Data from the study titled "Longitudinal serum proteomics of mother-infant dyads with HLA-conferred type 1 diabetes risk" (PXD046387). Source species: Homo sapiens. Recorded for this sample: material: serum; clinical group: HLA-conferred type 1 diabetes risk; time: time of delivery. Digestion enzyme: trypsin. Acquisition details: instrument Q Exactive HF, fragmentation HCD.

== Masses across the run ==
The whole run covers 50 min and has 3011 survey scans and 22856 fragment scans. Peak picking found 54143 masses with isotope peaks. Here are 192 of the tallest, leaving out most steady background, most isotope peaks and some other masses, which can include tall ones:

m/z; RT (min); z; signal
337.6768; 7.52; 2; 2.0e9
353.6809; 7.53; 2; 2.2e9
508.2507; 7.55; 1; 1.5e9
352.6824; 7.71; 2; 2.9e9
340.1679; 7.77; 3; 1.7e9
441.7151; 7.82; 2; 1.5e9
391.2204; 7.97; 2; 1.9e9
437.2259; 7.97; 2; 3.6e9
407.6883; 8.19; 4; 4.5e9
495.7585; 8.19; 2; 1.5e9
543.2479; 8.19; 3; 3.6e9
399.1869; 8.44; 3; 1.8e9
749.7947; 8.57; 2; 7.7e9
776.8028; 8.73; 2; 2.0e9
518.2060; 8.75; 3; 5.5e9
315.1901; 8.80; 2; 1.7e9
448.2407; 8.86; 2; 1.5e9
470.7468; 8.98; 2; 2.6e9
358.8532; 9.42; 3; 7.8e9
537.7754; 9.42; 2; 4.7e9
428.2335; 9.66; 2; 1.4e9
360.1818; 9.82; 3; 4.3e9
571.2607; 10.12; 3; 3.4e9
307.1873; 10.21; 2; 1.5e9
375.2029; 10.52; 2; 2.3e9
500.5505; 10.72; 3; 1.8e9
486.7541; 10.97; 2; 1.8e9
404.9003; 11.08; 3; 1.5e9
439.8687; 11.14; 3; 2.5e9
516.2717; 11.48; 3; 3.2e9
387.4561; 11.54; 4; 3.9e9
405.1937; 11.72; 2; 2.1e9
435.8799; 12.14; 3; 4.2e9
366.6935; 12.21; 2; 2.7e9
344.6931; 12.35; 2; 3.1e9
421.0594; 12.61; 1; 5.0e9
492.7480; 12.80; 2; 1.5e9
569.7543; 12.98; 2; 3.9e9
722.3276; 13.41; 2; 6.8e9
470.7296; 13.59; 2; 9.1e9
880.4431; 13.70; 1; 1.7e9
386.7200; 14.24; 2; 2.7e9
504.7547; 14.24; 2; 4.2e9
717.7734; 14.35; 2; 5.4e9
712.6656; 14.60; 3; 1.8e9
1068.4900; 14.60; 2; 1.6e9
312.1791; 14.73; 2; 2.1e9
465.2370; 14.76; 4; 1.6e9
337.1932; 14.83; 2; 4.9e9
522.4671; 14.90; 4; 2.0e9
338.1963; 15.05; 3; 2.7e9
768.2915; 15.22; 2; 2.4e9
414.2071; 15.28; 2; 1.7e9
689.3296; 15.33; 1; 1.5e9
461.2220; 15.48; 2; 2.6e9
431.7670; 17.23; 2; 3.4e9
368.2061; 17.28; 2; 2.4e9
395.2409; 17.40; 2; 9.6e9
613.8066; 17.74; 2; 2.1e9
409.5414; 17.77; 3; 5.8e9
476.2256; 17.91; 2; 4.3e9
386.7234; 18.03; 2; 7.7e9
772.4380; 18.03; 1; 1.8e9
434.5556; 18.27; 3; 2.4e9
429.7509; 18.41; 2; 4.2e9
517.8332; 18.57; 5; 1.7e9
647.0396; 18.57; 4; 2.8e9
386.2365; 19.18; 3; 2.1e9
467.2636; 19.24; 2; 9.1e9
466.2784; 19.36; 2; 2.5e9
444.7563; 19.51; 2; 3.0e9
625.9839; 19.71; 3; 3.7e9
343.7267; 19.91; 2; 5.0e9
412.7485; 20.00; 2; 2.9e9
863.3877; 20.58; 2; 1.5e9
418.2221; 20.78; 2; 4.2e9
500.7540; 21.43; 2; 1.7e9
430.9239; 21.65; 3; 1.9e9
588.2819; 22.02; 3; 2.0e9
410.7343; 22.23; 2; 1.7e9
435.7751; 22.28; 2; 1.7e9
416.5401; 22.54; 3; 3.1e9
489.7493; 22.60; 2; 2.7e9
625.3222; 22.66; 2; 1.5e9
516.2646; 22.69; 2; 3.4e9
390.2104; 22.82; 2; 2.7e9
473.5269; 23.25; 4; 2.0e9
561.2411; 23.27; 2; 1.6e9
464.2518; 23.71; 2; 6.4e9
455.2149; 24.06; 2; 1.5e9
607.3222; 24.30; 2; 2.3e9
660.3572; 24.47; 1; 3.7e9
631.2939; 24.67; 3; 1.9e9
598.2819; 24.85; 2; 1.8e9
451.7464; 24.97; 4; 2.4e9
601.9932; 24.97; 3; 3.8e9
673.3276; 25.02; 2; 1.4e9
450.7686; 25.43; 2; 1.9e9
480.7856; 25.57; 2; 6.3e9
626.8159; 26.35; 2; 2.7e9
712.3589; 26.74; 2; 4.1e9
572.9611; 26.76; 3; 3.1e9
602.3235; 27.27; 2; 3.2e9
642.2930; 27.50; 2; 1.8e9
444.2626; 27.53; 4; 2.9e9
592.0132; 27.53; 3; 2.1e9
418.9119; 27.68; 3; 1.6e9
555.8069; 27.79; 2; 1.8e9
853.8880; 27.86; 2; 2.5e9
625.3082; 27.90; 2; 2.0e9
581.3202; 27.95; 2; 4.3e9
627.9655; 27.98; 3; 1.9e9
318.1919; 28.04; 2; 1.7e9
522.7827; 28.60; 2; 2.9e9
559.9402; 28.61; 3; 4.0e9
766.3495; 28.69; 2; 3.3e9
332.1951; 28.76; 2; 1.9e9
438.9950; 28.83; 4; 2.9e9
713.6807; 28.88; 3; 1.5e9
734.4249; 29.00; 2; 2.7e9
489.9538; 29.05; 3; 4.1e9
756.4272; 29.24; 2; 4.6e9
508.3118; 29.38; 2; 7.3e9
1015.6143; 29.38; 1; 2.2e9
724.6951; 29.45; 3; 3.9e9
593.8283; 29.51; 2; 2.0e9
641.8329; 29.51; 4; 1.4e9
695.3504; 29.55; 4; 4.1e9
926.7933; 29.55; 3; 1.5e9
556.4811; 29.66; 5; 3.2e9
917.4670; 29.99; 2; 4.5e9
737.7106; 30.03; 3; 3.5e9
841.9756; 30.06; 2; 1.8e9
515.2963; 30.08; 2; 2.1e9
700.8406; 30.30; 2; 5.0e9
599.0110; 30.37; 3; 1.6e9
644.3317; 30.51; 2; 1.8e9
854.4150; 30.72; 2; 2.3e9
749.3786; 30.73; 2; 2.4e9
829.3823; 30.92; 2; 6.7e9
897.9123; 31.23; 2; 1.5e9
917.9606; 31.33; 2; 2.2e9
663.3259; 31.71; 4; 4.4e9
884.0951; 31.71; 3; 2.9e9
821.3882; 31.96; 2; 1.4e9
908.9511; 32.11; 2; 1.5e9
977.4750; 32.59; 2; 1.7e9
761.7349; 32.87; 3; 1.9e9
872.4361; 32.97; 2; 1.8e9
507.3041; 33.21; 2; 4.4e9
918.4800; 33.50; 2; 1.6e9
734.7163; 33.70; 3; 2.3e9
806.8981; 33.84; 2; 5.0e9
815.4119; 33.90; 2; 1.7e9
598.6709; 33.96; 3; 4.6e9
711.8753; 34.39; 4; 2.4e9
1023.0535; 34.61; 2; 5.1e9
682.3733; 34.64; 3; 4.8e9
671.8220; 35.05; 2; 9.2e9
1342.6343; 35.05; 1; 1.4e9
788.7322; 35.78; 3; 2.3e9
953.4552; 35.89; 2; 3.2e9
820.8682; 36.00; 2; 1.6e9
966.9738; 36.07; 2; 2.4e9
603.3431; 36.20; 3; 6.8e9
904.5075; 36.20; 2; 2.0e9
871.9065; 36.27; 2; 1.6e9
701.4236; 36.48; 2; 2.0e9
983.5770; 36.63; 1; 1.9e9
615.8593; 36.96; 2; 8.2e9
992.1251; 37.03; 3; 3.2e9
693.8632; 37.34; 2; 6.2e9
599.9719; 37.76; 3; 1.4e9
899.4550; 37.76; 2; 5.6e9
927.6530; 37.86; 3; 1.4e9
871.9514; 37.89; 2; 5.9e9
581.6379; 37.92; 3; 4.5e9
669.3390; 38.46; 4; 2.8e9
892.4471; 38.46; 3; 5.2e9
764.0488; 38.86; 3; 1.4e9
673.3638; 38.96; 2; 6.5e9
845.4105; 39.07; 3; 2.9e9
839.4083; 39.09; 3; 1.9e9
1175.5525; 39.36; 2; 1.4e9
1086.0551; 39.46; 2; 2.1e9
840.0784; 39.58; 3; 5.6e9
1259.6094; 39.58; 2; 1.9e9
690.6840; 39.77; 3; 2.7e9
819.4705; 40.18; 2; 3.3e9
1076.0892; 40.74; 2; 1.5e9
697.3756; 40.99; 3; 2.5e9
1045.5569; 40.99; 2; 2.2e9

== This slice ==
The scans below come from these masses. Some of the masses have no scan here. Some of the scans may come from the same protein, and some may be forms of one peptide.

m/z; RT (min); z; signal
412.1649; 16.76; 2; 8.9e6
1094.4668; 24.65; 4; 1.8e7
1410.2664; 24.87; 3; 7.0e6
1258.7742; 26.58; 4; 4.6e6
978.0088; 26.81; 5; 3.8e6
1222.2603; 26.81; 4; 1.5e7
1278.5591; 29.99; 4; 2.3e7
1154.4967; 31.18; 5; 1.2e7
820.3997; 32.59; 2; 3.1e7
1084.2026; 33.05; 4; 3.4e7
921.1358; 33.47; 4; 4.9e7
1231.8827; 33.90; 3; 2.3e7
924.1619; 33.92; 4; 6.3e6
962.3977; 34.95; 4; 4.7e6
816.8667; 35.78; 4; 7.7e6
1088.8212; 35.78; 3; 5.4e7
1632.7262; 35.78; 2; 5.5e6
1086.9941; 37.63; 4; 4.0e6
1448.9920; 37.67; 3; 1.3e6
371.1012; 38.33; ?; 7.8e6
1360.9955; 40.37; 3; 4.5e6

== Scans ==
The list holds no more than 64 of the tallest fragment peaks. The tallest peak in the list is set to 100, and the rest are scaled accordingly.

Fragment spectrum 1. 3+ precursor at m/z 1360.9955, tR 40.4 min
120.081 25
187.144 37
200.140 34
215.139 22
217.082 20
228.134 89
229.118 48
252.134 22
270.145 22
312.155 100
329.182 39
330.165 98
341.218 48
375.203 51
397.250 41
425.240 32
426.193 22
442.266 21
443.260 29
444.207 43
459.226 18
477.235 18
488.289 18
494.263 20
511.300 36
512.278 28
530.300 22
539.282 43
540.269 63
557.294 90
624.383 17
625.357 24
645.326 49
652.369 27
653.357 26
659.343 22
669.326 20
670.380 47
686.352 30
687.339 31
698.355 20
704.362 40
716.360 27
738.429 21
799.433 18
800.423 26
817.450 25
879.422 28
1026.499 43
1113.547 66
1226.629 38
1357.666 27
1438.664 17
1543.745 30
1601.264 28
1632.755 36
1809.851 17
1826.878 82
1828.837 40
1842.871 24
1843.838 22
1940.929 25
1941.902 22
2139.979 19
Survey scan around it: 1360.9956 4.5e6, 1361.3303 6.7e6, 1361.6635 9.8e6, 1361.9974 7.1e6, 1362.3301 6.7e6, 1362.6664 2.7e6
Candidate sequences: {"IDTINLFPATLFDAYM[Oxidation]VAQNPGEWMLSC[Carbamidomethyl]QNLNHLK": "very strong, 98%"}
From: Ceruloplasmin (CP, P00450)
Fragment assignments:
120.081 25 F immonium
187.144 37 internal TI-CO
200.140 34 internal IN-CO
215.139 22 internal TI
217.082 20 internal DT
228.134 89 internal IN
229.118 48 b2
252.134 22 internal PAT-H2O
270.145 22 internal PAT
312.155 100 b3-H2O
329.182 39 internal TIN
330.165 98 b3
341.218 48 internal INL
375.203 51 internal NLF
397.250 41 y3
425.240 32 b4-H2O
426.193 22 unknown
442.266 21 internal TINL
443.260 29 unknown
444.207 43 internal DTIN
459.226 18 unknown
477.235 18 internal TLFD
488.289 18 internal INLF
494.263 20 y4-NH3
511.300 36 y4
512.278 28 unknown
530.300 22 internal PATLF
539.282 43 b5-H2O
540.269 63 b5-NH3
557.294 90 b5
624.383 17 y5
625.357 24 unknown
645.326 49 internal PATLFD
652.369 27 b6-H2O
653.357 26 b6-NH3
659.343 22 unknown
669.326 20 unknown
670.380 47 b6
686.352 30 unknown
687.339 31 unknown
698.355 20 unknown
704.362 40 unknown
716.360 27 unknown
738.429 21 y6
799.433 18 b7-H2O
800.423 26 b7-NH3
817.450 25 b7
879.422 28 unknown
1026.499 43 y8
1113.547 66 y9
1226.629 38 y10
1357.666 27 y11
1438.664 17 unknown
1543.745 30 y12
1601.264 28 unknown
1632.755 36 y28²⁺
1809.851 17 y15-NH3
1826.878 82 y15
1828.837 40 unknown
1842.871 24 b16
1843.838 22 unknown
1940.929 25 y16
1941.902 22 unknown
2139.979 19 y18

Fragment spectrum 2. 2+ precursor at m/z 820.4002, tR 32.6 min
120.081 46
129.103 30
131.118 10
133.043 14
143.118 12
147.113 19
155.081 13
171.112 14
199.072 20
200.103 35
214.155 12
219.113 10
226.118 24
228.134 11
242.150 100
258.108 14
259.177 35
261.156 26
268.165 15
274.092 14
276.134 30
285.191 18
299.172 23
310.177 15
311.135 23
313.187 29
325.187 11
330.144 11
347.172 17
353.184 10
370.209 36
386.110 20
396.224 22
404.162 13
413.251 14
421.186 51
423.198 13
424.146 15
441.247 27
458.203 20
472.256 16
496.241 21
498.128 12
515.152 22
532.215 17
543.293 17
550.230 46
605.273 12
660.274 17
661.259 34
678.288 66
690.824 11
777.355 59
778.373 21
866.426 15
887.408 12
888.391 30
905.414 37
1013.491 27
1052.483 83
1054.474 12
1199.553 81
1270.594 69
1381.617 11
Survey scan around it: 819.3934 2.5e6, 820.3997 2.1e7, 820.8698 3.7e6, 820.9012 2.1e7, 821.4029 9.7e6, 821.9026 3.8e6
Candidate sequences: {"AGLQAFFQVQEC[Carbamidomethyl]NK": "very strong, 99%"}
From: Ceruloplasmin (CP, P00450)
Fragment assignments:
120.081 46 F immonium
129.103 30 y1-H2O
131.118 10 unknown
133.043 14 C(cam) immonium
143.118 12 internal GL-CO
147.113 19 y1
155.081 13 unknown
171.112 14 internal GL
199.072 20 unknown
200.103 35 internal QA
214.155 12 a3
219.113 10 internal AF
226.118 24 unknown
228.134 11 internal QV
242.150 100 b3
258.108 14 internal QE
259.177 35 unknown
261.156 26 y2
268.165 15 unknown
274.092 14 unknown
276.134 30 internal FQ
285.191 18 unknown
299.172 23 internal GLQ
310.177 15 unknown
311.135 23 unknown
313.187 29 internal LQA
325.187 11 unknown
330.144 11 unknown
347.172 17 internal QAF
353.184 10 b4-NH3
370.209 36 b4
386.110 20 unknown
396.224 22 unknown
404.162 13 y3-NH3
413.251 14 a5
421.186 51 y3
423.198 13 unknown
424.146 15 unknown
441.247 27 b5
458.203 20 unknown
472.256 16 unknown
496.241 21 unknown
498.128 12 unknown
515.152 22 unknown
532.215 17 y4-H2O
543.293 17 unknown
550.230 46 y4
605.273 12 unknown
660.274 17 y5-H2O
661.259 34 y5-NH3
678.288 66 y5
690.824 11 y11-H2O²⁺
777.355 59 y6
778.373 21 unknown
866.426 15 unknown
887.408 12 y7-H2O
888.391 30 y7-NH3
905.414 37 y7
1013.491 27 unknown
1052.483 83 y8
1054.474 12 unknown
1199.553 81 y9
1270.594 69 y10
1381.617 11 y11-NH3

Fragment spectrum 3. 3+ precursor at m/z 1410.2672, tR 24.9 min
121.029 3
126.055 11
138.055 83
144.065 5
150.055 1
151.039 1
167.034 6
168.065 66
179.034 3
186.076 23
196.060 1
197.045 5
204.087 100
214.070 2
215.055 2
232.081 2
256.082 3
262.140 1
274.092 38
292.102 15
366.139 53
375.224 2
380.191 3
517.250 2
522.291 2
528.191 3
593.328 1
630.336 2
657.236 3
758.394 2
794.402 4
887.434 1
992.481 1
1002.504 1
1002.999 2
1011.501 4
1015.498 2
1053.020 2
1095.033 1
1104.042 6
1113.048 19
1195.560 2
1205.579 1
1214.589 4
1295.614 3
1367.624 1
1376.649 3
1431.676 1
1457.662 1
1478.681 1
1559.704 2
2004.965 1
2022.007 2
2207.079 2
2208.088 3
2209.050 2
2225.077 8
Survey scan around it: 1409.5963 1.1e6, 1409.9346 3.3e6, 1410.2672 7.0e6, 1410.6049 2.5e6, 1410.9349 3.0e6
Candidate sequences: {"ELHHLQEQN[Glycan:HexNAc4Hex5NeuAc2]VSNAFLDK via the M+2 peak": "strong, 90%"}
From: Ceruloplasmin (CP, P00450)
Fragment assignments:
121.029 3 unknown
126.055 11 unknown
138.055 83 oxonium HexNAc fragment
144.065 5 oxonium HexNAc fragment
150.055 1 unknown
151.039 1 unknown
167.034 6 unknown
168.065 66 oxonium HexNAc-2H2O
179.034 3 unknown
186.076 23 oxonium HexNAc-H2O
196.060 1 unknown
197.045 5 unknown
204.087 100 oxonium HexNAc
214.070 2 unknown
215.055 2 unknown
232.081 2 unknown
256.082 3 unknown
262.140 1 y2
274.092 38 oxonium NeuAc-H2O
292.102 15 oxonium NeuAc
366.139 53 oxonium HexHexNAc
375.224 2 y3
380.191 3 b3
517.250 2 b4
522.291 2 y4
528.191 3 oxonium Hex2HexNAc
593.328 1 y5
630.336 2 b5
657.236 3 oxonium HexHexNAcNeuAc
758.394 2 b6
794.402 4 y7
887.434 1 b7
992.481 1 unknown
1002.504 1 unknown
1002.999 2 unknown
1011.501 4 Y0²⁺
1015.498 2 b8
1053.020 2 unknown
1095.033 1 unknown
1104.042 6 unknown
1113.048 19 Y1²⁺
1195.560 2 unknown
1205.579 1 unknown
1214.589 4 Y2²⁺
1295.614 3 Y3²⁺
1367.624 1 unknown
1376.649 3 Y4²⁺
1431.676 1 unknown
1457.662 1 Y5²⁺
1478.681 1 unknown
1559.704 2 unknown
2004.965 1 unknown
2022.007 2 Y0
2207.079 2 unknown
2208.088 3 unknown
2209.050 2 unknown
2225.077 8 Y1

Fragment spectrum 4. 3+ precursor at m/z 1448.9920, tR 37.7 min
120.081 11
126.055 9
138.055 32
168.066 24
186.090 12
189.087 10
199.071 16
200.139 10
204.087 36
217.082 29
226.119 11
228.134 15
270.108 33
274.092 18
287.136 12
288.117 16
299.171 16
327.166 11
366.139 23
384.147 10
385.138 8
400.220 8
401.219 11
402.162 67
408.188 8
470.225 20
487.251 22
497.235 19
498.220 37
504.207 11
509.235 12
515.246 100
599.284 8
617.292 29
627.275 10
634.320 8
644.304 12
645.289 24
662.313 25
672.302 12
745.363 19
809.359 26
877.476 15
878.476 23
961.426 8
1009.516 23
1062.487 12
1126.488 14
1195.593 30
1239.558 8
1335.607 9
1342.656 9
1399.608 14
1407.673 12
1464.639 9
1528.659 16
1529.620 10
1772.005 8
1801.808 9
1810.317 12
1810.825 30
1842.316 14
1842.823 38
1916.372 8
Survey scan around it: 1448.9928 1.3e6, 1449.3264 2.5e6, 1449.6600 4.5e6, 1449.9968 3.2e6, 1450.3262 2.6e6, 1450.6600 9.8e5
Candidate sequences: {"DTANLFPQTSLTLHMWPDTEGTFNVEC[Carbamidomethyl]LTTDHYTGGM[Oxidation]K": "strong, 90%"}
From: Ceruloplasmin (CP, P00450)
Fragment assignments:
120.081 11 F immonium
126.055 9 unknown
138.055 32 unknown
168.066 24 unknown
186.090 12 unknown
189.087 10 a2
199.071 16 b2-H2O
200.139 10 internal NL-CO
204.087 36 unknown
217.082 29 b2
226.119 11 internal PQ
228.134 15 internal NL
270.108 33 b3-H2O
274.092 18 unknown
287.136 12 internal TAN
288.117 16 b3
299.171 16 internal ANL
327.166 11 internal PQT
366.139 23 unknown
384.147 10 b4-H2O
385.138 8 b4-NH3
400.220 8 internal TANL
401.219 11 unknown
402.162 67 b4
408.188 8 y4
470.225 20 unknown
487.251 22 a5
497.235 19 b5-H2O
498.220 37 b5-NH3
504.207 11 y9-H2O²⁺
509.235 12 y5
515.246 100 b5
599.284 8 unknown
617.292 29 unknown
627.275 10 unknown
634.320 8 a6
644.304 12 b6-H2O
645.289 24 b6-NH3
662.313 25 b6
672.302 12 y6
745.363 19 y7-CH4SO
809.359 26 y7
877.476 15 unknown
878.476 23 unknown
961.426 8 unknown
1009.516 23 unknown
1062.487 12 y10-CH4SO
1126.488 14 y10
1195.593 30 unknown
1239.558 8 y11
1335.607 9 unknown
1342.656 9 unknown
1399.608 14 y12
1407.673 12 unknown
1464.639 9 y13-CH4SO
1528.659 16 y13
1529.620 10 unknown
1772.005 8 unknown
1801.808 9 unknown
1810.317 12 y32-CH4SO²⁺
1810.825 30 y32-CH4SO²⁺ iso1
1842.316 14 y32²⁺
1842.823 38 y32²⁺ iso1
1916.372 8 unknown

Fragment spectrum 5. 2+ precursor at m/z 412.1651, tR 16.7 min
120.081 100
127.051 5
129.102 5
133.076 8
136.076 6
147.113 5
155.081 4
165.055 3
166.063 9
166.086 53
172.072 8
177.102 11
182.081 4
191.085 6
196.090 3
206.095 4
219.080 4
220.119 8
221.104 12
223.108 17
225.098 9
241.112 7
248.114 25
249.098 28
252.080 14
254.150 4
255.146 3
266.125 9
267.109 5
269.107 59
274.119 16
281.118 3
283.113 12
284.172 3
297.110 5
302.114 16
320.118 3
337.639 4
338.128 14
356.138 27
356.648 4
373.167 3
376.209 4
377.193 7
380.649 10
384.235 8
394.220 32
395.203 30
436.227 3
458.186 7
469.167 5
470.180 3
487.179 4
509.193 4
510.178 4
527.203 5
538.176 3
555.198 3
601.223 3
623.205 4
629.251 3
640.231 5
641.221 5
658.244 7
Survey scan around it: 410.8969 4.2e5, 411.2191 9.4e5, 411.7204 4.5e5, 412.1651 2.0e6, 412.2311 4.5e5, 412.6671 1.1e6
Candidate sequences: {"MHSMNGF": "strong, 95%"}
From: Ceruloplasmin (CP, P00450)
Fragment assignments:
120.081 100 F immonium
127.051 5 unknown
129.102 5 unknown
133.076 8 unknown
136.076 6 unknown
147.113 5 unknown
155.081 4 unknown
165.055 3 unknown
166.063 9 unknown
166.086 53 y1
172.072 8 internal NG
177.102 11 unknown
182.081 4 unknown
191.085 6 internal SM-CO
196.090 3 unknown
206.095 4 unknown
219.080 4 internal SM
220.119 8 unknown
221.104 12 unknown
223.108 17 y2
225.098 9 internal HS
241.112 7 a2
248.114 25 unknown
249.098 28 unknown
252.080 14 unknown
254.150 4 unknown
255.146 3 unknown
266.125 9 unknown
267.109 5 unknown
269.107 59 b2
274.119 16 unknown
281.118 3 unknown
283.113 12 unknown
284.172 3 unknown
297.110 5 unknown
302.114 16 unknown
320.118 3 unknown
337.639 4 y6-H2O²⁺
338.128 14 b3-H2O
356.138 27 b3
356.648 4 unknown
373.167 3 unknown
376.209 4 unknown
377.193 7 unknown
380.649 10 unknown
384.235 8 unknown
394.220 32 unknown
395.203 30 unknown
436.227 3 unknown
458.186 7 unknown
469.167 5 b4-H2O
470.180 3 internal HSMN
487.179 4 b4
509.193 4 unknown
510.178 4 unknown
527.203 5 unknown
538.176 3 unknown
555.198 3 unknown
601.223 3 b5
623.205 4 unknown
629.251 3 unknown
640.231 5 b6-H2O
641.221 5 b6-NH3
658.244 7 b6

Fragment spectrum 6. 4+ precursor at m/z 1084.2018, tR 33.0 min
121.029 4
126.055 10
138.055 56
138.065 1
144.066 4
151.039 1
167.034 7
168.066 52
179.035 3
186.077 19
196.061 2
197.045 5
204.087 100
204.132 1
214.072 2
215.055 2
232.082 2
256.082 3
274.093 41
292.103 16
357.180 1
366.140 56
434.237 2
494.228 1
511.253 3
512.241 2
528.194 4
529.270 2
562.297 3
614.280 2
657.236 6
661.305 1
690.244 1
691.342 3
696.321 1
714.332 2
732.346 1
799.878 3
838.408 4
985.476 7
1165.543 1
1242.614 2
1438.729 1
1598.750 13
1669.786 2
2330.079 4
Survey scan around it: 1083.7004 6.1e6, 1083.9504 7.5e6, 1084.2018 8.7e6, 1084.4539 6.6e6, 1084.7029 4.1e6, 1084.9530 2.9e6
Candidate sequences: unknown

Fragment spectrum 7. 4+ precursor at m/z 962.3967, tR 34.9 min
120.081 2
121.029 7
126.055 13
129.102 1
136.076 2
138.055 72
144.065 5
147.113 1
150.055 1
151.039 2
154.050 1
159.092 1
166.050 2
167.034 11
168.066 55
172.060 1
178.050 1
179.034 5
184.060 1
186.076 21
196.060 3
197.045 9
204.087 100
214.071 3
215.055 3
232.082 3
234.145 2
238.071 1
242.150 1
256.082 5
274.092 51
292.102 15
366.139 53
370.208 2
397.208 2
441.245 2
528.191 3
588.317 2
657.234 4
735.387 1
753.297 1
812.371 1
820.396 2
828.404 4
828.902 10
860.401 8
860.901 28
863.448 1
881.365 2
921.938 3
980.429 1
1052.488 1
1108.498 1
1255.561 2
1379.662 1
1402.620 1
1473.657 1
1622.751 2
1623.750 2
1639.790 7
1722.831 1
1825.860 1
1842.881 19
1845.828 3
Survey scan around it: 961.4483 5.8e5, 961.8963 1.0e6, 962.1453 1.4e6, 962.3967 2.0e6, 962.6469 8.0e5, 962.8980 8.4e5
Candidate sequences: {"AGLQAFFQVQEC[Carbamidomethyl]N[Glycan:HexNAc4Hex5NeuAc2]K via the M+2 peak": "strong, 90%"}
From: Ceruloplasmin (CP, P00450)
Fragment assignments:
120.081 2 F immonium
121.029 7 unknown
126.055 13 unknown
129.102 1 y1-H2O
136.076 2 unknown
138.055 72 oxonium HexNAc fragment
144.065 5 oxonium HexNAc fragment
147.113 1 y1
150.055 1 unknown
151.039 2 unknown
154.050 1 unknown
159.092 1 unknown
166.050 2 unknown
167.034 11 unknown
168.066 55 oxonium HexNAc-2H2O
172.060 1 unknown
178.050 1 unknown
179.034 5 unknown
184.060 1 unknown
186.076 21 oxonium HexNAc-H2O
196.060 3 unknown
197.045 9 unknown
204.087 100 oxonium HexNAc
214.071 3 unknown
215.055 3 unknown
232.082 3 unknown
234.145 2 unknown
238.071 1 unknown
242.150 1 b3
256.082 5 unknown
274.092 51 oxonium NeuAc-H2O
292.102 15 oxonium NeuAc
366.139 53 oxonium HexHexNAc
370.208 2 b4
397.208 2 unknown
441.245 2 b5
528.191 3 oxonium Hex2HexNAc
588.317 2 b6
657.234 4 oxonium HexHexNAcNeuAc
735.387 1 b7
753.297 1 unknown
812.371 1 unknown
820.396 2 Y0²⁺
828.404 4 unknown
828.902 10 unknown
860.401 8 unknown
860.901 28 unknown
863.448 1 b8
881.365 2 unknown
921.938 3 Y1²⁺
980.429 1 unknown
1052.488 1 y8
1108.498 1 unknown
1255.561 2 unknown
1379.662 1 b12
1402.620 1 unknown
1473.657 1 unknown
1622.751 2 unknown
1623.750 2 unknown
1639.790 7 Y0
1722.831 1 unknown
1825.860 1 unknown
1842.881 19 Y1
1845.828 3 unknown

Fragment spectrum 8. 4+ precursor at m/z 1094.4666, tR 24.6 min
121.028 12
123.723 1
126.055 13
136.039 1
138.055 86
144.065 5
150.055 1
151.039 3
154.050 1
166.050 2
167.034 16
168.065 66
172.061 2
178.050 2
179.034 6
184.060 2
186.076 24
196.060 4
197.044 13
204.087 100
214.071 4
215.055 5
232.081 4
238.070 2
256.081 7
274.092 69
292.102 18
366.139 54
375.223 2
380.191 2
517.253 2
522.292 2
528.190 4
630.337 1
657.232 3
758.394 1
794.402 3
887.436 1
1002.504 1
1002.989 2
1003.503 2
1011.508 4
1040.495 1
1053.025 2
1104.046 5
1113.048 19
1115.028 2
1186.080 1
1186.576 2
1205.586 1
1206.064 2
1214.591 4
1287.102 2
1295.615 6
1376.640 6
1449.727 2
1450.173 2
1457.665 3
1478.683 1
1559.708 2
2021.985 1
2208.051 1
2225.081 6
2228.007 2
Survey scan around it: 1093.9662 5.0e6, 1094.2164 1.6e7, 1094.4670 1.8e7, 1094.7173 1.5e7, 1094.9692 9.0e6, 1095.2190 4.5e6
Candidate sequences: {"ELHHLQEQN[Glycan:HexNAc4Hex5Fuc1NeuAc2]VSNAFLDK via the M+2 peak": "strong, 90%"}
From: Ceruloplasmin (CP, P00450)
Fragment assignments:
121.028 12 unknown
123.723 1 unknown
126.055 13 unknown
136.039 1 unknown
138.055 86 oxonium HexNAc fragment
144.065 5 oxonium HexNAc fragment
150.055 1 unknown
151.039 3 unknown
154.050 1 unknown
166.050 2 unknown
167.034 16 unknown
168.065 66 oxonium HexNAc-2H2O
172.061 2 unknown
178.050 2 unknown
179.034 6 unknown
184.060 2 unknown
186.076 24 oxonium HexNAc-H2O
196.060 4 unknown
197.044 13 unknown
204.087 100 oxonium HexNAc
214.071 4 unknown
215.055 5 unknown
232.081 4 unknown
238.070 2 unknown
256.081 7 unknown
274.092 69 oxonium NeuAc-H2O
292.102 18 oxonium NeuAc
366.139 54 oxonium HexHexNAc
375.223 2 y3
380.191 2 b3
517.253 2 b4
522.292 2 y4
528.190 4 oxonium Hex2HexNAc
630.337 1 b5
657.232 3 oxonium HexHexNAcNeuAc
758.394 1 b6
794.402 3 y7
887.436 1 b7
1002.504 1 unknown
1002.989 2 unknown
1003.503 2 unknown
1011.508 4 Y0²⁺
1040.495 1 unknown
1053.025 2 unknown
1104.046 5 unknown
1113.048 19 Y1²⁺
1115.028 2 unknown
1186.080 1 Y1+Fuc²⁺
1186.576 2 Y1+Fuc²⁺ iso1
1205.586 1 unknown
1206.064 2 unknown
1214.591 4 Y2²⁺
1287.102 2 unknown
1295.615 6 Y3²⁺
1376.640 6 Y4²⁺
1449.727 2 unknown
1450.173 2 unknown
1457.665 3 Y5²⁺
1478.683 1 unknown
1559.708 2 unknown
2021.985 1 Y0
2208.051 1 unknown
2225.081 6 Y1
2228.007 2 unknown

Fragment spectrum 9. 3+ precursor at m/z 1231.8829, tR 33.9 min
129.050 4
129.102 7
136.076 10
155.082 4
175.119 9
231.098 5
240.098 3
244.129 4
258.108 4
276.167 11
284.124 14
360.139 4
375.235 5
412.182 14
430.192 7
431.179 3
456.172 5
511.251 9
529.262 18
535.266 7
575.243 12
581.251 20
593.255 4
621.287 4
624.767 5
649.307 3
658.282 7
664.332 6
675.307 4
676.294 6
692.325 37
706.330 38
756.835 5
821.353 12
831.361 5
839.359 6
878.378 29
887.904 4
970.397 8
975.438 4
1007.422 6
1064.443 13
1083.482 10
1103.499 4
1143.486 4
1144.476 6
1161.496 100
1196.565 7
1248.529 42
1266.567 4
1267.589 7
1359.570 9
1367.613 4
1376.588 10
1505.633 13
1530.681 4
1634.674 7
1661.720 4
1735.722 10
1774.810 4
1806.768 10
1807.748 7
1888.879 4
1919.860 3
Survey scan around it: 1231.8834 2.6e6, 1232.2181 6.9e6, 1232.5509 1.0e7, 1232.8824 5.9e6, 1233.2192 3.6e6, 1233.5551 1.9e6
Candidate sequences: {"ADDKVYPGEQYTYMLLATEEQSPGEGDGNC[Carbamidomethyl]VTR": "very strong, 99%"}
From: Ceruloplasmin (CP, P00450)
Fragment assignments:
129.050 4 unknown
129.102 7 unknown
136.076 10 Y immonium
155.082 4 internal PG
175.119 9 y1
231.098 5 internal TE
240.098 3 internal EQ-H2O
244.129 4 internal DK
258.108 4 internal EQ
276.167 11 y2
284.124 14 internal PGE
360.139 4 internal TEE
375.235 5 y3
412.182 14 b4-H2O
430.192 7 b4
431.179 3 y8-NH3²⁺
456.172 5 internal PGEGD
511.251 9 b5-H2O
529.262 18 b5
535.266 7 y4
575.243 12 internal PGEQY
581.251 20 y11²⁺
593.255 4 unknown
621.287 4 unknown
624.767 5 y12²⁺
649.307 3 y5
658.282 7 unknown
664.332 6 a6
675.307 4 unknown
676.294 6 internal PGEQYT
692.325 37 b6
706.330 38 y6
756.835 5 b13-H2O²⁺
821.353 12 y7
831.361 5 b14²⁺
839.359 6 unknown
878.378 29 y8
887.904 4 b15²⁺
970.397 8 unknown
975.438 4 b9
1007.422 6 y9
1064.443 13 y10
1083.482 10 unknown
1103.499 4 b10
1143.486 4 y11-H2O
1144.476 6 y11-NH3
1161.496 100 y11
1196.565 7 unknown
1248.529 42 y12
1266.567 4 b11
1267.589 7 unknown
1359.570 9 y13-NH3
1367.613 4 b12
1376.588 10 y13
1505.633 13 y14
1530.681 4 b13
1634.674 7 y15
1661.720 4 b14
1735.722 10 y16
1774.810 4 b15
1806.768 10 y17
1807.748 7 unknown
1888.879 4 unknown
1919.860 3 unknown

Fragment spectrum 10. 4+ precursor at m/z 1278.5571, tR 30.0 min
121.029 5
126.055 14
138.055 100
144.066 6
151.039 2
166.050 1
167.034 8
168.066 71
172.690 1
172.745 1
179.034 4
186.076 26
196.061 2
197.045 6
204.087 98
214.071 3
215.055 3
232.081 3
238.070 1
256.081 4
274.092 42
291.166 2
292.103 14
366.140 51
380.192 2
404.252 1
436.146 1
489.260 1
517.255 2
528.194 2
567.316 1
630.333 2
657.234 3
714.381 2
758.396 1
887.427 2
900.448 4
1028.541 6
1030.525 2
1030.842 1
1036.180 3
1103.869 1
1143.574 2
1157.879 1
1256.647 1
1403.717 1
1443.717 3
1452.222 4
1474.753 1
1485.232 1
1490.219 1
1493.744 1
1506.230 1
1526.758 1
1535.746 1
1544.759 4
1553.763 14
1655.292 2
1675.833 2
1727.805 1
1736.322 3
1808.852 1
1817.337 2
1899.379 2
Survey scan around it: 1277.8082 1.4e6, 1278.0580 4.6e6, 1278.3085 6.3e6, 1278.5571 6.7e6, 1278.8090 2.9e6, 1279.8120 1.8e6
Candidate sequences: {"ELHHLQEQNVSNAFLDKGEFYIGSK with an N-glycan of about 2206 Da, composition not settled, taking the precursor as the M+2 isotope peak": "strong, 90%"}
From: Ceruloplasmin (CP, P00450)
Fragment assignments:
121.029 5 unknown
126.055 14 unknown
138.055 100 oxonium HexNAc fragment
144.066 6 oxonium HexNAc fragment
151.039 2 unknown
166.050 1 unknown
167.034 8 unknown
168.066 71 oxonium HexNAc-2H2O
172.690 1 unknown
172.745 1 unknown
179.034 4 unknown
186.076 26 oxonium HexNAc-H2O
196.061 2 unknown
197.045 6 unknown
204.087 98 oxonium HexNAc
214.071 3 unknown
215.055 3 unknown
232.081 3 unknown
238.070 1 unknown
256.081 4 unknown
274.092 42 oxonium NeuAc-H2O
291.166 2 y3
292.103 14 oxonium NeuAc
366.140 51 oxonium HexHexNAc
380.192 2 b3
404.252 1 y4
436.146 1 unknown
489.260 1 a4
517.255 2 b4
528.194 2 oxonium Hex2HexNAc
567.316 1 y5
630.333 2 b5
657.234 3 oxonium HexHexNAcNeuAc
714.381 2 y6
758.396 1 b6
887.427 2 b7
900.448 4 y8
1028.541 6 y9
1030.525 2 unknown
1030.842 1 unknown
1036.180 3 Y1³⁺
1103.869 1 Y2³⁺
1143.574 2 y10
1157.879 1 Y3³⁺
1256.647 1 y11
1403.717 1 y12
1443.717 3 unknown
1452.222 4 Y0²⁺
1474.753 1 y13
1485.232 1 unknown
1490.219 1 unknown
1493.744 1 unknown
1506.230 1 unknown
1526.758 1 unknown
1535.746 1 unknown
1544.759 4 unknown
1553.763 14 Y1²⁺
1655.292 2 Y2²⁺
1675.833 2 y15
1727.805 1 unknown
1736.322 3 Y3²⁺
1808.852 1 unknown
1817.337 2 Y4²⁺
1899.379 2 unknown

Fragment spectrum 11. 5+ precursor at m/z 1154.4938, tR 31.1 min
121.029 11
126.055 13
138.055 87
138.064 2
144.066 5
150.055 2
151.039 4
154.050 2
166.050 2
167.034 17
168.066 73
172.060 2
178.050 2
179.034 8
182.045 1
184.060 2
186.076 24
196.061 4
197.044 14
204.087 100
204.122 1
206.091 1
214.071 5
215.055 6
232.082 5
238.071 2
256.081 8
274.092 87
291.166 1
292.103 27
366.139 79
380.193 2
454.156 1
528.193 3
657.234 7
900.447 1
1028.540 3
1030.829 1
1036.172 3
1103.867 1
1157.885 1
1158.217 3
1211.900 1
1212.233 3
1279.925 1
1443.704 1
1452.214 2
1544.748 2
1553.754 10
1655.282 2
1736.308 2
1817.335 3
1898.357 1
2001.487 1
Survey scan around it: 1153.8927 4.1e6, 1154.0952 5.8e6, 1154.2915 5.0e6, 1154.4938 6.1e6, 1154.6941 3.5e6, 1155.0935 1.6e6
Candidate sequences: not identified

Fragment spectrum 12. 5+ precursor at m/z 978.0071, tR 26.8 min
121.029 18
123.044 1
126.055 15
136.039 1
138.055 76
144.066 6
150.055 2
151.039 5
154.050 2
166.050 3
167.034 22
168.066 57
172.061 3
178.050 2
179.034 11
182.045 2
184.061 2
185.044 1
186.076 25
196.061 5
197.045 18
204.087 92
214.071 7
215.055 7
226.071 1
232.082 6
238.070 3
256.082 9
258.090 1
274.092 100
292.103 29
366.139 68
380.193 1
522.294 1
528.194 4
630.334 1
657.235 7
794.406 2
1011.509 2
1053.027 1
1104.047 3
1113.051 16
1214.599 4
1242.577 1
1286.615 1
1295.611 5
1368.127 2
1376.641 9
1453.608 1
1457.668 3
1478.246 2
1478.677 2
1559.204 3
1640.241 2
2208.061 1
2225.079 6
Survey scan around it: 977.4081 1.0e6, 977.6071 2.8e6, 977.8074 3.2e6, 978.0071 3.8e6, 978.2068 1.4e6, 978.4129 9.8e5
Candidate sequences: {"ELHHLQEQNVSNAFLDK carrying about 2864 Da of N-glycan of unsettled composition": "strong, 90%"}
From: Ceruloplasmin (CP, P00450)
Fragment assignments:
121.029 18 unknown
123.044 1 unknown
126.055 15 unknown
136.039 1 unknown
138.055 76 oxonium HexNAc fragment
144.066 6 oxonium HexNAc fragment
150.055 2 unknown
151.039 5 unknown
154.050 2 unknown
166.050 3 unknown
167.034 22 unknown
168.066 57 oxonium HexNAc-2H2O
172.061 3 unknown
178.050 2 unknown
179.034 11 unknown
182.045 2 unknown
184.061 2 unknown
185.044 1 unknown
186.076 25 oxonium HexNAc-H2O
196.061 5 unknown
197.045 18 unknown
204.087 92 oxonium HexNAc
214.071 7 unknown
215.055 7 unknown
226.071 1 unknown
232.082 6 unknown
238.070 3 unknown
256.082 9 unknown
258.090 1 unknown
274.092 100 unknown
292.103 29 unknown
366.139 68 oxonium HexHexNAc
380.193 1 b3
522.294 1 y4
528.194 4 oxonium Hex2HexNAc
630.334 1 b5
657.235 7 unknown
794.406 2 y7
1011.509 2 Y0²⁺
1053.027 1 unknown
1104.047 3 unknown
1113.051 16 Y1²⁺
1214.599 4 Y2²⁺
1242.577 1 unknown
1286.615 1 unknown
1295.611 5 Y3²⁺
1368.127 2 unknown
1376.641 9 Y4²⁺
1453.608 1 unknown
1457.668 3 Y5²⁺
1478.246 2 unknown
1478.677 2 unknown
1559.204 3 unknown
1640.241 2 unknown
2208.061 1 unknown
2225.079 6 Y1

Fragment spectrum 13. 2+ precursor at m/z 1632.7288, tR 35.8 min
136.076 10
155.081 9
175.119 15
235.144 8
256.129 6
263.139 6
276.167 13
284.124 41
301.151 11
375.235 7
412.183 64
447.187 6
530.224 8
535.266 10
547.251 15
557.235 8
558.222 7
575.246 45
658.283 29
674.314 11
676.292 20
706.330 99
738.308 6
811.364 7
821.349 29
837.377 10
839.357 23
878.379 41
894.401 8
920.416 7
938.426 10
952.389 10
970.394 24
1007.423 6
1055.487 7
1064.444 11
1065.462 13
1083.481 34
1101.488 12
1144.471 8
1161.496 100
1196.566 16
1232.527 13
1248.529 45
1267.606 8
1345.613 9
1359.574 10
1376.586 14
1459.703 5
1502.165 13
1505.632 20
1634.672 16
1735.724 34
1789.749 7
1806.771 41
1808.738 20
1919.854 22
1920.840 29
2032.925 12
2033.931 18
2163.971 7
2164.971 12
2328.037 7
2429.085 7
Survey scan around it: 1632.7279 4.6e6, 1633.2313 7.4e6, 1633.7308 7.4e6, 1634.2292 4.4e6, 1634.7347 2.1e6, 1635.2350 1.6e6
Against scan 9, this peptide measures about 429.18 Da lighter. Recurring here: that scan's y10, y11, y12, y13, y14, y15, y16 and y17. Moved by the same mass: that scan's b6 to 263.139 (b2 here), b10 to 674.314 (b6 here), b11 to 837.377 (b7 here), b12 to 938.426 (b8 here), b13 to 1101.488 (b9 here).
Candidate sequences: {"VYPGEQYTYMLLATEEQSPGEGDGNC[Carbamidomethyl]VTR": "very strong, 99%"}
From: Ceruloplasmin (CP, P00450)
Fragment assignments:
136.076 10 Y immonium
155.081 9 internal PG
175.119 15 y1
235.144 8 a2
256.129 6 unknown
263.139 6 b2
276.167 13 y2
284.124 41 internal PGE
301.151 11 unknown
375.235 7 y3
412.183 64 internal PGEQ
447.187 6 internal YPGE
530.224 8 unknown
535.266 10 y4
547.251 15 unknown
557.235 8 unknown
558.222 7 unknown
575.246 45 internal PGEQY
658.283 29 unknown
674.314 11 b6
676.292 20 internal PGEQYT
706.330 99 y6
738.308 6 unknown
811.364 7 unknown
821.349 29 unknown
837.377 10 b7
839.357 23 unknown
878.379 41 y8
894.401 8 unknown
920.416 7 b8-H2O
938.426 10 b8
952.389 10 unknown
970.394 24 unknown
1007.423 6 y9
1055.487 7 unknown
1064.444 11 y10
1065.462 13 unknown
1083.481 34 b9-H2O
1101.488 12 b9
1144.471 8 y11-NH3
1161.496 100 y11
1196.566 16 unknown
1232.527 13 b10
1248.529 45 y12
1267.606 8 unknown
1345.613 9 b11
1359.574 10 unknown
1376.586 14 y13
1459.703 5 unknown
1502.165 13 unknown
1505.632 20 y14
1634.672 16 y15
1735.724 34 y16
1789.749 7 unknown
1806.771 41 y17
1808.738 20 unknown
1919.854 22 y18
1920.840 29 unknown
2032.925 12 y19
2033.931 18 y19 iso1
2163.971 7 y20
2164.971 12 y20 iso1
2328.037 7 unknown
2429.085 7 unknown

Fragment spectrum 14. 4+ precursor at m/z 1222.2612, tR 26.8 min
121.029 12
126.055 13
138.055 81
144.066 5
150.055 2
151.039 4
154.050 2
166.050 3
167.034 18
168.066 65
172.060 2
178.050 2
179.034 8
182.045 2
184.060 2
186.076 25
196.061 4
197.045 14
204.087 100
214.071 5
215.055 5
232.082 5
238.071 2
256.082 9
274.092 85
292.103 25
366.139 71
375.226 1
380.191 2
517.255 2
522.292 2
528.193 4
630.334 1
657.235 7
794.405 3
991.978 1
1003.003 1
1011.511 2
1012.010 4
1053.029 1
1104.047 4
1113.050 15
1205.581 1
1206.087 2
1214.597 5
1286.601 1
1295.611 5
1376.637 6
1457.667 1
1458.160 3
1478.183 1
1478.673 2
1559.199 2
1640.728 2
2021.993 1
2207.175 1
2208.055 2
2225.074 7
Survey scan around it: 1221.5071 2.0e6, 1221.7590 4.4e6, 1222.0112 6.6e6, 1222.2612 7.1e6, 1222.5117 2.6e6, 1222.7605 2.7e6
Candidate sequences: {"ELHHLQEQNVSNAFLDK, glycosylated (about 2864 Da of glycan, composition uncertain)": "strong, 90%"}
From: Ceruloplasmin (CP, P00450)
Fragment assignments:
121.029 12 unknown
126.055 13 unknown
138.055 81 oxonium HexNAc fragment
144.066 5 oxonium HexNAc fragment
150.055 2 unknown
151.039 4 unknown
154.050 2 unknown
166.050 3 unknown
167.034 18 unknown
168.066 65 oxonium HexNAc-2H2O
172.060 2 unknown
178.050 2 unknown
179.034 8 unknown
182.045 2 unknown
184.060 2 unknown
186.076 25 oxonium HexNAc-H2O
196.061 4 unknown
197.045 14 unknown
204.087 100 oxonium HexNAc
214.071 5 unknown
215.055 5 unknown
232.082 5 unknown
238.071 2 unknown
256.082 9 unknown
274.092 85 unknown
292.103 25 unknown
366.139 71 oxonium HexHexNAc
375.226 1 y3
380.191 2 b3
517.255 2 b4
522.292 2 y4
528.193 4 oxonium Hex2HexNAc
630.334 1 b5
657.235 7 unknown
794.405 3 y7
991.978 1 unknown
1003.003 1 unknown
1011.511 2 Y0²⁺
1012.010 4 Y0²⁺ iso1
1053.029 1 unknown
1104.047 4 unknown
1113.050 15 Y1²⁺
1205.581 1 unknown
1206.087 2 unknown
1214.597 5 Y2²⁺
1286.601 1 unknown
1295.611 5 Y3²⁺
1376.637 6 Y4²⁺
1457.667 1 Y5²⁺
1458.160 3 Y5²⁺ iso1
1478.183 1 unknown
1478.673 2 unknown
1559.199 2 unknown
1640.728 2 unknown
2021.993 1 Y0
2207.175 1 unknown
2208.055 2 unknown
2225.074 7 Y1

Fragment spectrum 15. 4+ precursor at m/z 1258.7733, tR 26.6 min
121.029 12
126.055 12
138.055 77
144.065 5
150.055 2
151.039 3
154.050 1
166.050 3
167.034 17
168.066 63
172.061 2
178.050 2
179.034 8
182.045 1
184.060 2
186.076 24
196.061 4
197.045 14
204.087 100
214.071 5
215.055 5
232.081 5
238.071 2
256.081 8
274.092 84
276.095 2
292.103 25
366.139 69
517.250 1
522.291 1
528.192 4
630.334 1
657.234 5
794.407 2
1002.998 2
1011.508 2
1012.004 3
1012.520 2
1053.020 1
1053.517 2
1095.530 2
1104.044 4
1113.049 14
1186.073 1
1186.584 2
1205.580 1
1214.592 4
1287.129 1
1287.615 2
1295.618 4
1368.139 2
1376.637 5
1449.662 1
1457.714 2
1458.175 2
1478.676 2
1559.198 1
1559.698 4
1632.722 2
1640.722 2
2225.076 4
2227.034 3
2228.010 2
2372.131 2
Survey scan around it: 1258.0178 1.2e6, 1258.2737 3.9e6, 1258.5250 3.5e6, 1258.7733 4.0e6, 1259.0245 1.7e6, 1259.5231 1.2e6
Candidate sequences: {"ELHHLQEQNVSNAFLDK plus an N-glycan near 3010 Da; its composition is open": "strong, 90%"}
From: Ceruloplasmin (CP, P00450)
Fragment assignments:
121.029 12 unknown
126.055 12 unknown
138.055 77 oxonium HexNAc fragment
144.065 5 oxonium HexNAc fragment
150.055 2 unknown
151.039 3 unknown
154.050 1 unknown
166.050 3 unknown
167.034 17 unknown
168.066 63 oxonium HexNAc-2H2O
172.061 2 unknown
178.050 2 unknown
179.034 8 unknown
182.045 1 unknown
184.060 2 unknown
186.076 24 oxonium HexNAc-H2O
196.061 4 unknown
197.045 14 unknown
204.087 100 oxonium HexNAc
214.071 5 unknown
215.055 5 unknown
232.081 5 unknown
238.071 2 unknown
256.081 8 unknown
274.092 84 unknown
276.095 2 unknown
292.103 25 unknown
366.139 69 oxonium HexHexNAc
517.250 1 b4
522.291 1 y4
528.192 4 oxonium Hex2HexNAc
630.334 1 b5
657.234 5 unknown
794.407 2 y7
1002.998 2 unknown
1011.508 2 Y0²⁺
1012.004 3 Y0²⁺ iso1
1012.520 2 unknown
1053.020 1 unknown
1053.517 2 unknown
1095.530 2 unknown
1104.044 4 unknown
1113.049 14 Y1²⁺
1186.073 1 Y1+Fuc²⁺
1186.584 2 Y1+Fuc²⁺ iso1
1205.580 1 unknown
1214.592 4 Y2²⁺
1287.129 1 unknown
1287.615 2 Y2+Fuc²⁺
1295.618 4 Y3²⁺
1368.139 2 unknown
1376.637 5 Y4²⁺
1449.662 1 unknown
1457.714 2 unknown
1458.175 2 unknown
1478.676 2 unknown
1559.198 1 unknown
1559.698 4 unknown
1632.722 2 unknown
1640.722 2 unknown
2225.076 4 Y1
2227.034 3 unknown
2228.010 2 unknown
2372.131 2 unknown

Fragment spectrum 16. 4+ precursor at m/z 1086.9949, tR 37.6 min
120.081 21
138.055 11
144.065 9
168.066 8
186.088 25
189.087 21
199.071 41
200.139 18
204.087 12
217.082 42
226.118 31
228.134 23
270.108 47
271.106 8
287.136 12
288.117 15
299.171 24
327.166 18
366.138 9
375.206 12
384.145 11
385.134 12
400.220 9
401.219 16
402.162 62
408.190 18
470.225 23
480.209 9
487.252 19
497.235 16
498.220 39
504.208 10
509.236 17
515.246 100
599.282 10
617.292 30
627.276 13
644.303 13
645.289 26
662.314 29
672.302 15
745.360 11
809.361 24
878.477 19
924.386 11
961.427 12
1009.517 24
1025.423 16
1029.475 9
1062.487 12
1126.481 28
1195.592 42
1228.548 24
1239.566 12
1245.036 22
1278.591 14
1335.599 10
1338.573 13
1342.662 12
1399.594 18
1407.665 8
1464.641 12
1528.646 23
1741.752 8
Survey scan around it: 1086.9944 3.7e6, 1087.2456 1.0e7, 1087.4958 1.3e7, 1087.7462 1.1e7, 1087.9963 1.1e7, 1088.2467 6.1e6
Same neutral mass as scan 4, at another charge and at about the same time. Recurring here: that scan's y4, y5, y6, y7, y10, y11, y12 and y13.
Candidate sequences: {"DTANLFPQTSLTLHMWPDTEGTFNVEC[Carbamidomethyl]LTTDHYTGGM[Oxidation]K": "strong, 90%"}
From: Ceruloplasmin (CP, P00450)
Fragment assignments:
120.081 21 F immonium
138.055 11 unknown
144.065 9 unknown
168.066 8 unknown
186.088 25 internal AN
189.087 21 a2
199.071 41 b2-H2O
200.139 18 internal NL-CO
204.087 12 unknown
217.082 42 b2
226.118 31 internal PQ
228.134 23 internal NL
270.108 47 b3-H2O
271.106 8 unknown
287.136 12 internal TAN
288.117 15 b3
299.171 24 internal ANL
327.166 18 internal PQT
366.138 9 unknown
375.206 12 unknown
384.145 11 unknown
385.134 12 b4-NH3
400.220 9 internal TANL
401.219 16 unknown
402.162 62 b4
408.190 18 y4
470.225 23 unknown
480.209 9 unknown
487.252 19 a5
497.235 16 b5-H2O
498.220 39 b5-NH3
504.208 10 internal EC[Carbamidomethyl]LT
509.236 17 y5
515.246 100 b5
599.282 10 unknown
617.292 30 unknown
627.276 13 unknown
644.303 13 b6-H2O
645.289 26 b6-NH3
662.314 29 b6
672.302 15 y6
745.360 11 y7-CH4SO
809.361 24 y7
878.477 19 unknown
924.386 11 y8
961.427 12 unknown
1009.517 24 unknown
1025.423 16 unknown
1029.475 9 unknown
1062.487 12 y10-CH4SO
1126.481 28 y10
1195.592 42 unknown
1228.548 24 y32³⁺
1239.566 12 y11
1245.036 22 y22²⁺
1278.591 14 unknown
1335.599 10 y12-CH4SO
1338.573 13 unknown
1342.662 12 unknown
1399.594 18 y12
1407.665 8 unknown
1464.641 12 y13-CH4SO
1528.646 23 y13
1741.752 8 y15

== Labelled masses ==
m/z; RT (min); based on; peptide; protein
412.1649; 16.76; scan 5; MHSMNGF; CP
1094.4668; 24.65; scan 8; ELHHLQEQN[Glycan:HexNAc4Hex5Fuc1NeuAc2]VSNAFLDK via the M+2 peak; CP
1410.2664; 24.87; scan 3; ELHHLQEQN[Glycan:HexNAc4Hex5NeuAc2]VSNAFLDK via the M+2 peak; CP
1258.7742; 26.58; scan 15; ELHHLQEQNVSNAFLDK with an N-glycan of about 3010 Da, composition not settled; CP
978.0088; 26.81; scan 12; ELHHLQEQNVSNAFLDK carrying about 2864 Da of N-glycan of unsettled composition; CP
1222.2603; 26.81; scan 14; ELHHLQEQNVSNAFLDK with an N-glycan of about 2864 Da, composition not settled; CP
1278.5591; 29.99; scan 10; ELHHLQEQNVSNAFLDKGEFYIGSK, glycosylated (about 2206 Da of glycan, composition uncertain), taking the precursor as the M+2 isotope peak; CP
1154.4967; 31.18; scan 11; unassigned; -
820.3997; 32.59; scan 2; AGLQAFFQVQEC[Carbamidomethyl]NK; CP
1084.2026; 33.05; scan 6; unassigned; -
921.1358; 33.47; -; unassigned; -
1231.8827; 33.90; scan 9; ADDKVYPGEQYTYMLLATEEQSPGEGDGNC[Carbamidomethyl]VTR; CP
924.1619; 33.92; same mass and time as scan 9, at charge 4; ADDKVYPGEQYTYMLLATEEQSPGEGDGNC[Carbamidomethyl]VTR; CP
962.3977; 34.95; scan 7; AGLQAFFQVQEC[Carbamidomethyl]N[Glycan:HexNAc4Hex5NeuAc2]K via the M+2 peak; CP
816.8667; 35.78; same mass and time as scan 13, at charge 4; VYPGEQYTYMLLATEEQSPGEGDGNC[Carbamidomethyl]VTR; CP
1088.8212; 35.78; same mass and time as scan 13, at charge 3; VYPGEQYTYMLLATEEQSPGEGDGNC[Carbamidomethyl]VTR; CP
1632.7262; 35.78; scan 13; VYPGEQYTYMLLATEEQSPGEGDGNC[Carbamidomethyl]VTR; CP
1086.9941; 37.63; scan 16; DTANLFPQTSLTLHMWPDTEGTFNVEC[Carbamidomethyl]LTTDHYTGGM[Oxidation]K; CP
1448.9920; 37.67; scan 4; DTANLFPQTSLTLHMWPDTEGTFNVEC[Carbamidomethyl]LTTDHYTGGM[Oxidation]K; CP
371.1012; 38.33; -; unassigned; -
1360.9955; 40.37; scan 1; IDTINLFPATLFDAYM[Oxidation]VAQNPGEWMLSC[Carbamidomethyl]QNLNHLK; CP

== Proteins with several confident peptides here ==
- Scans 1, 2, 3, 4, 5, 7, 8, 9, 10, 12, 13, 14, 15 and 16: 8 peptides of Ceruloplasmin (CP, P00450). These scans cover residues 145-177, 311-359, 620-626, 673-710 and 754-778 of its 1065 residues.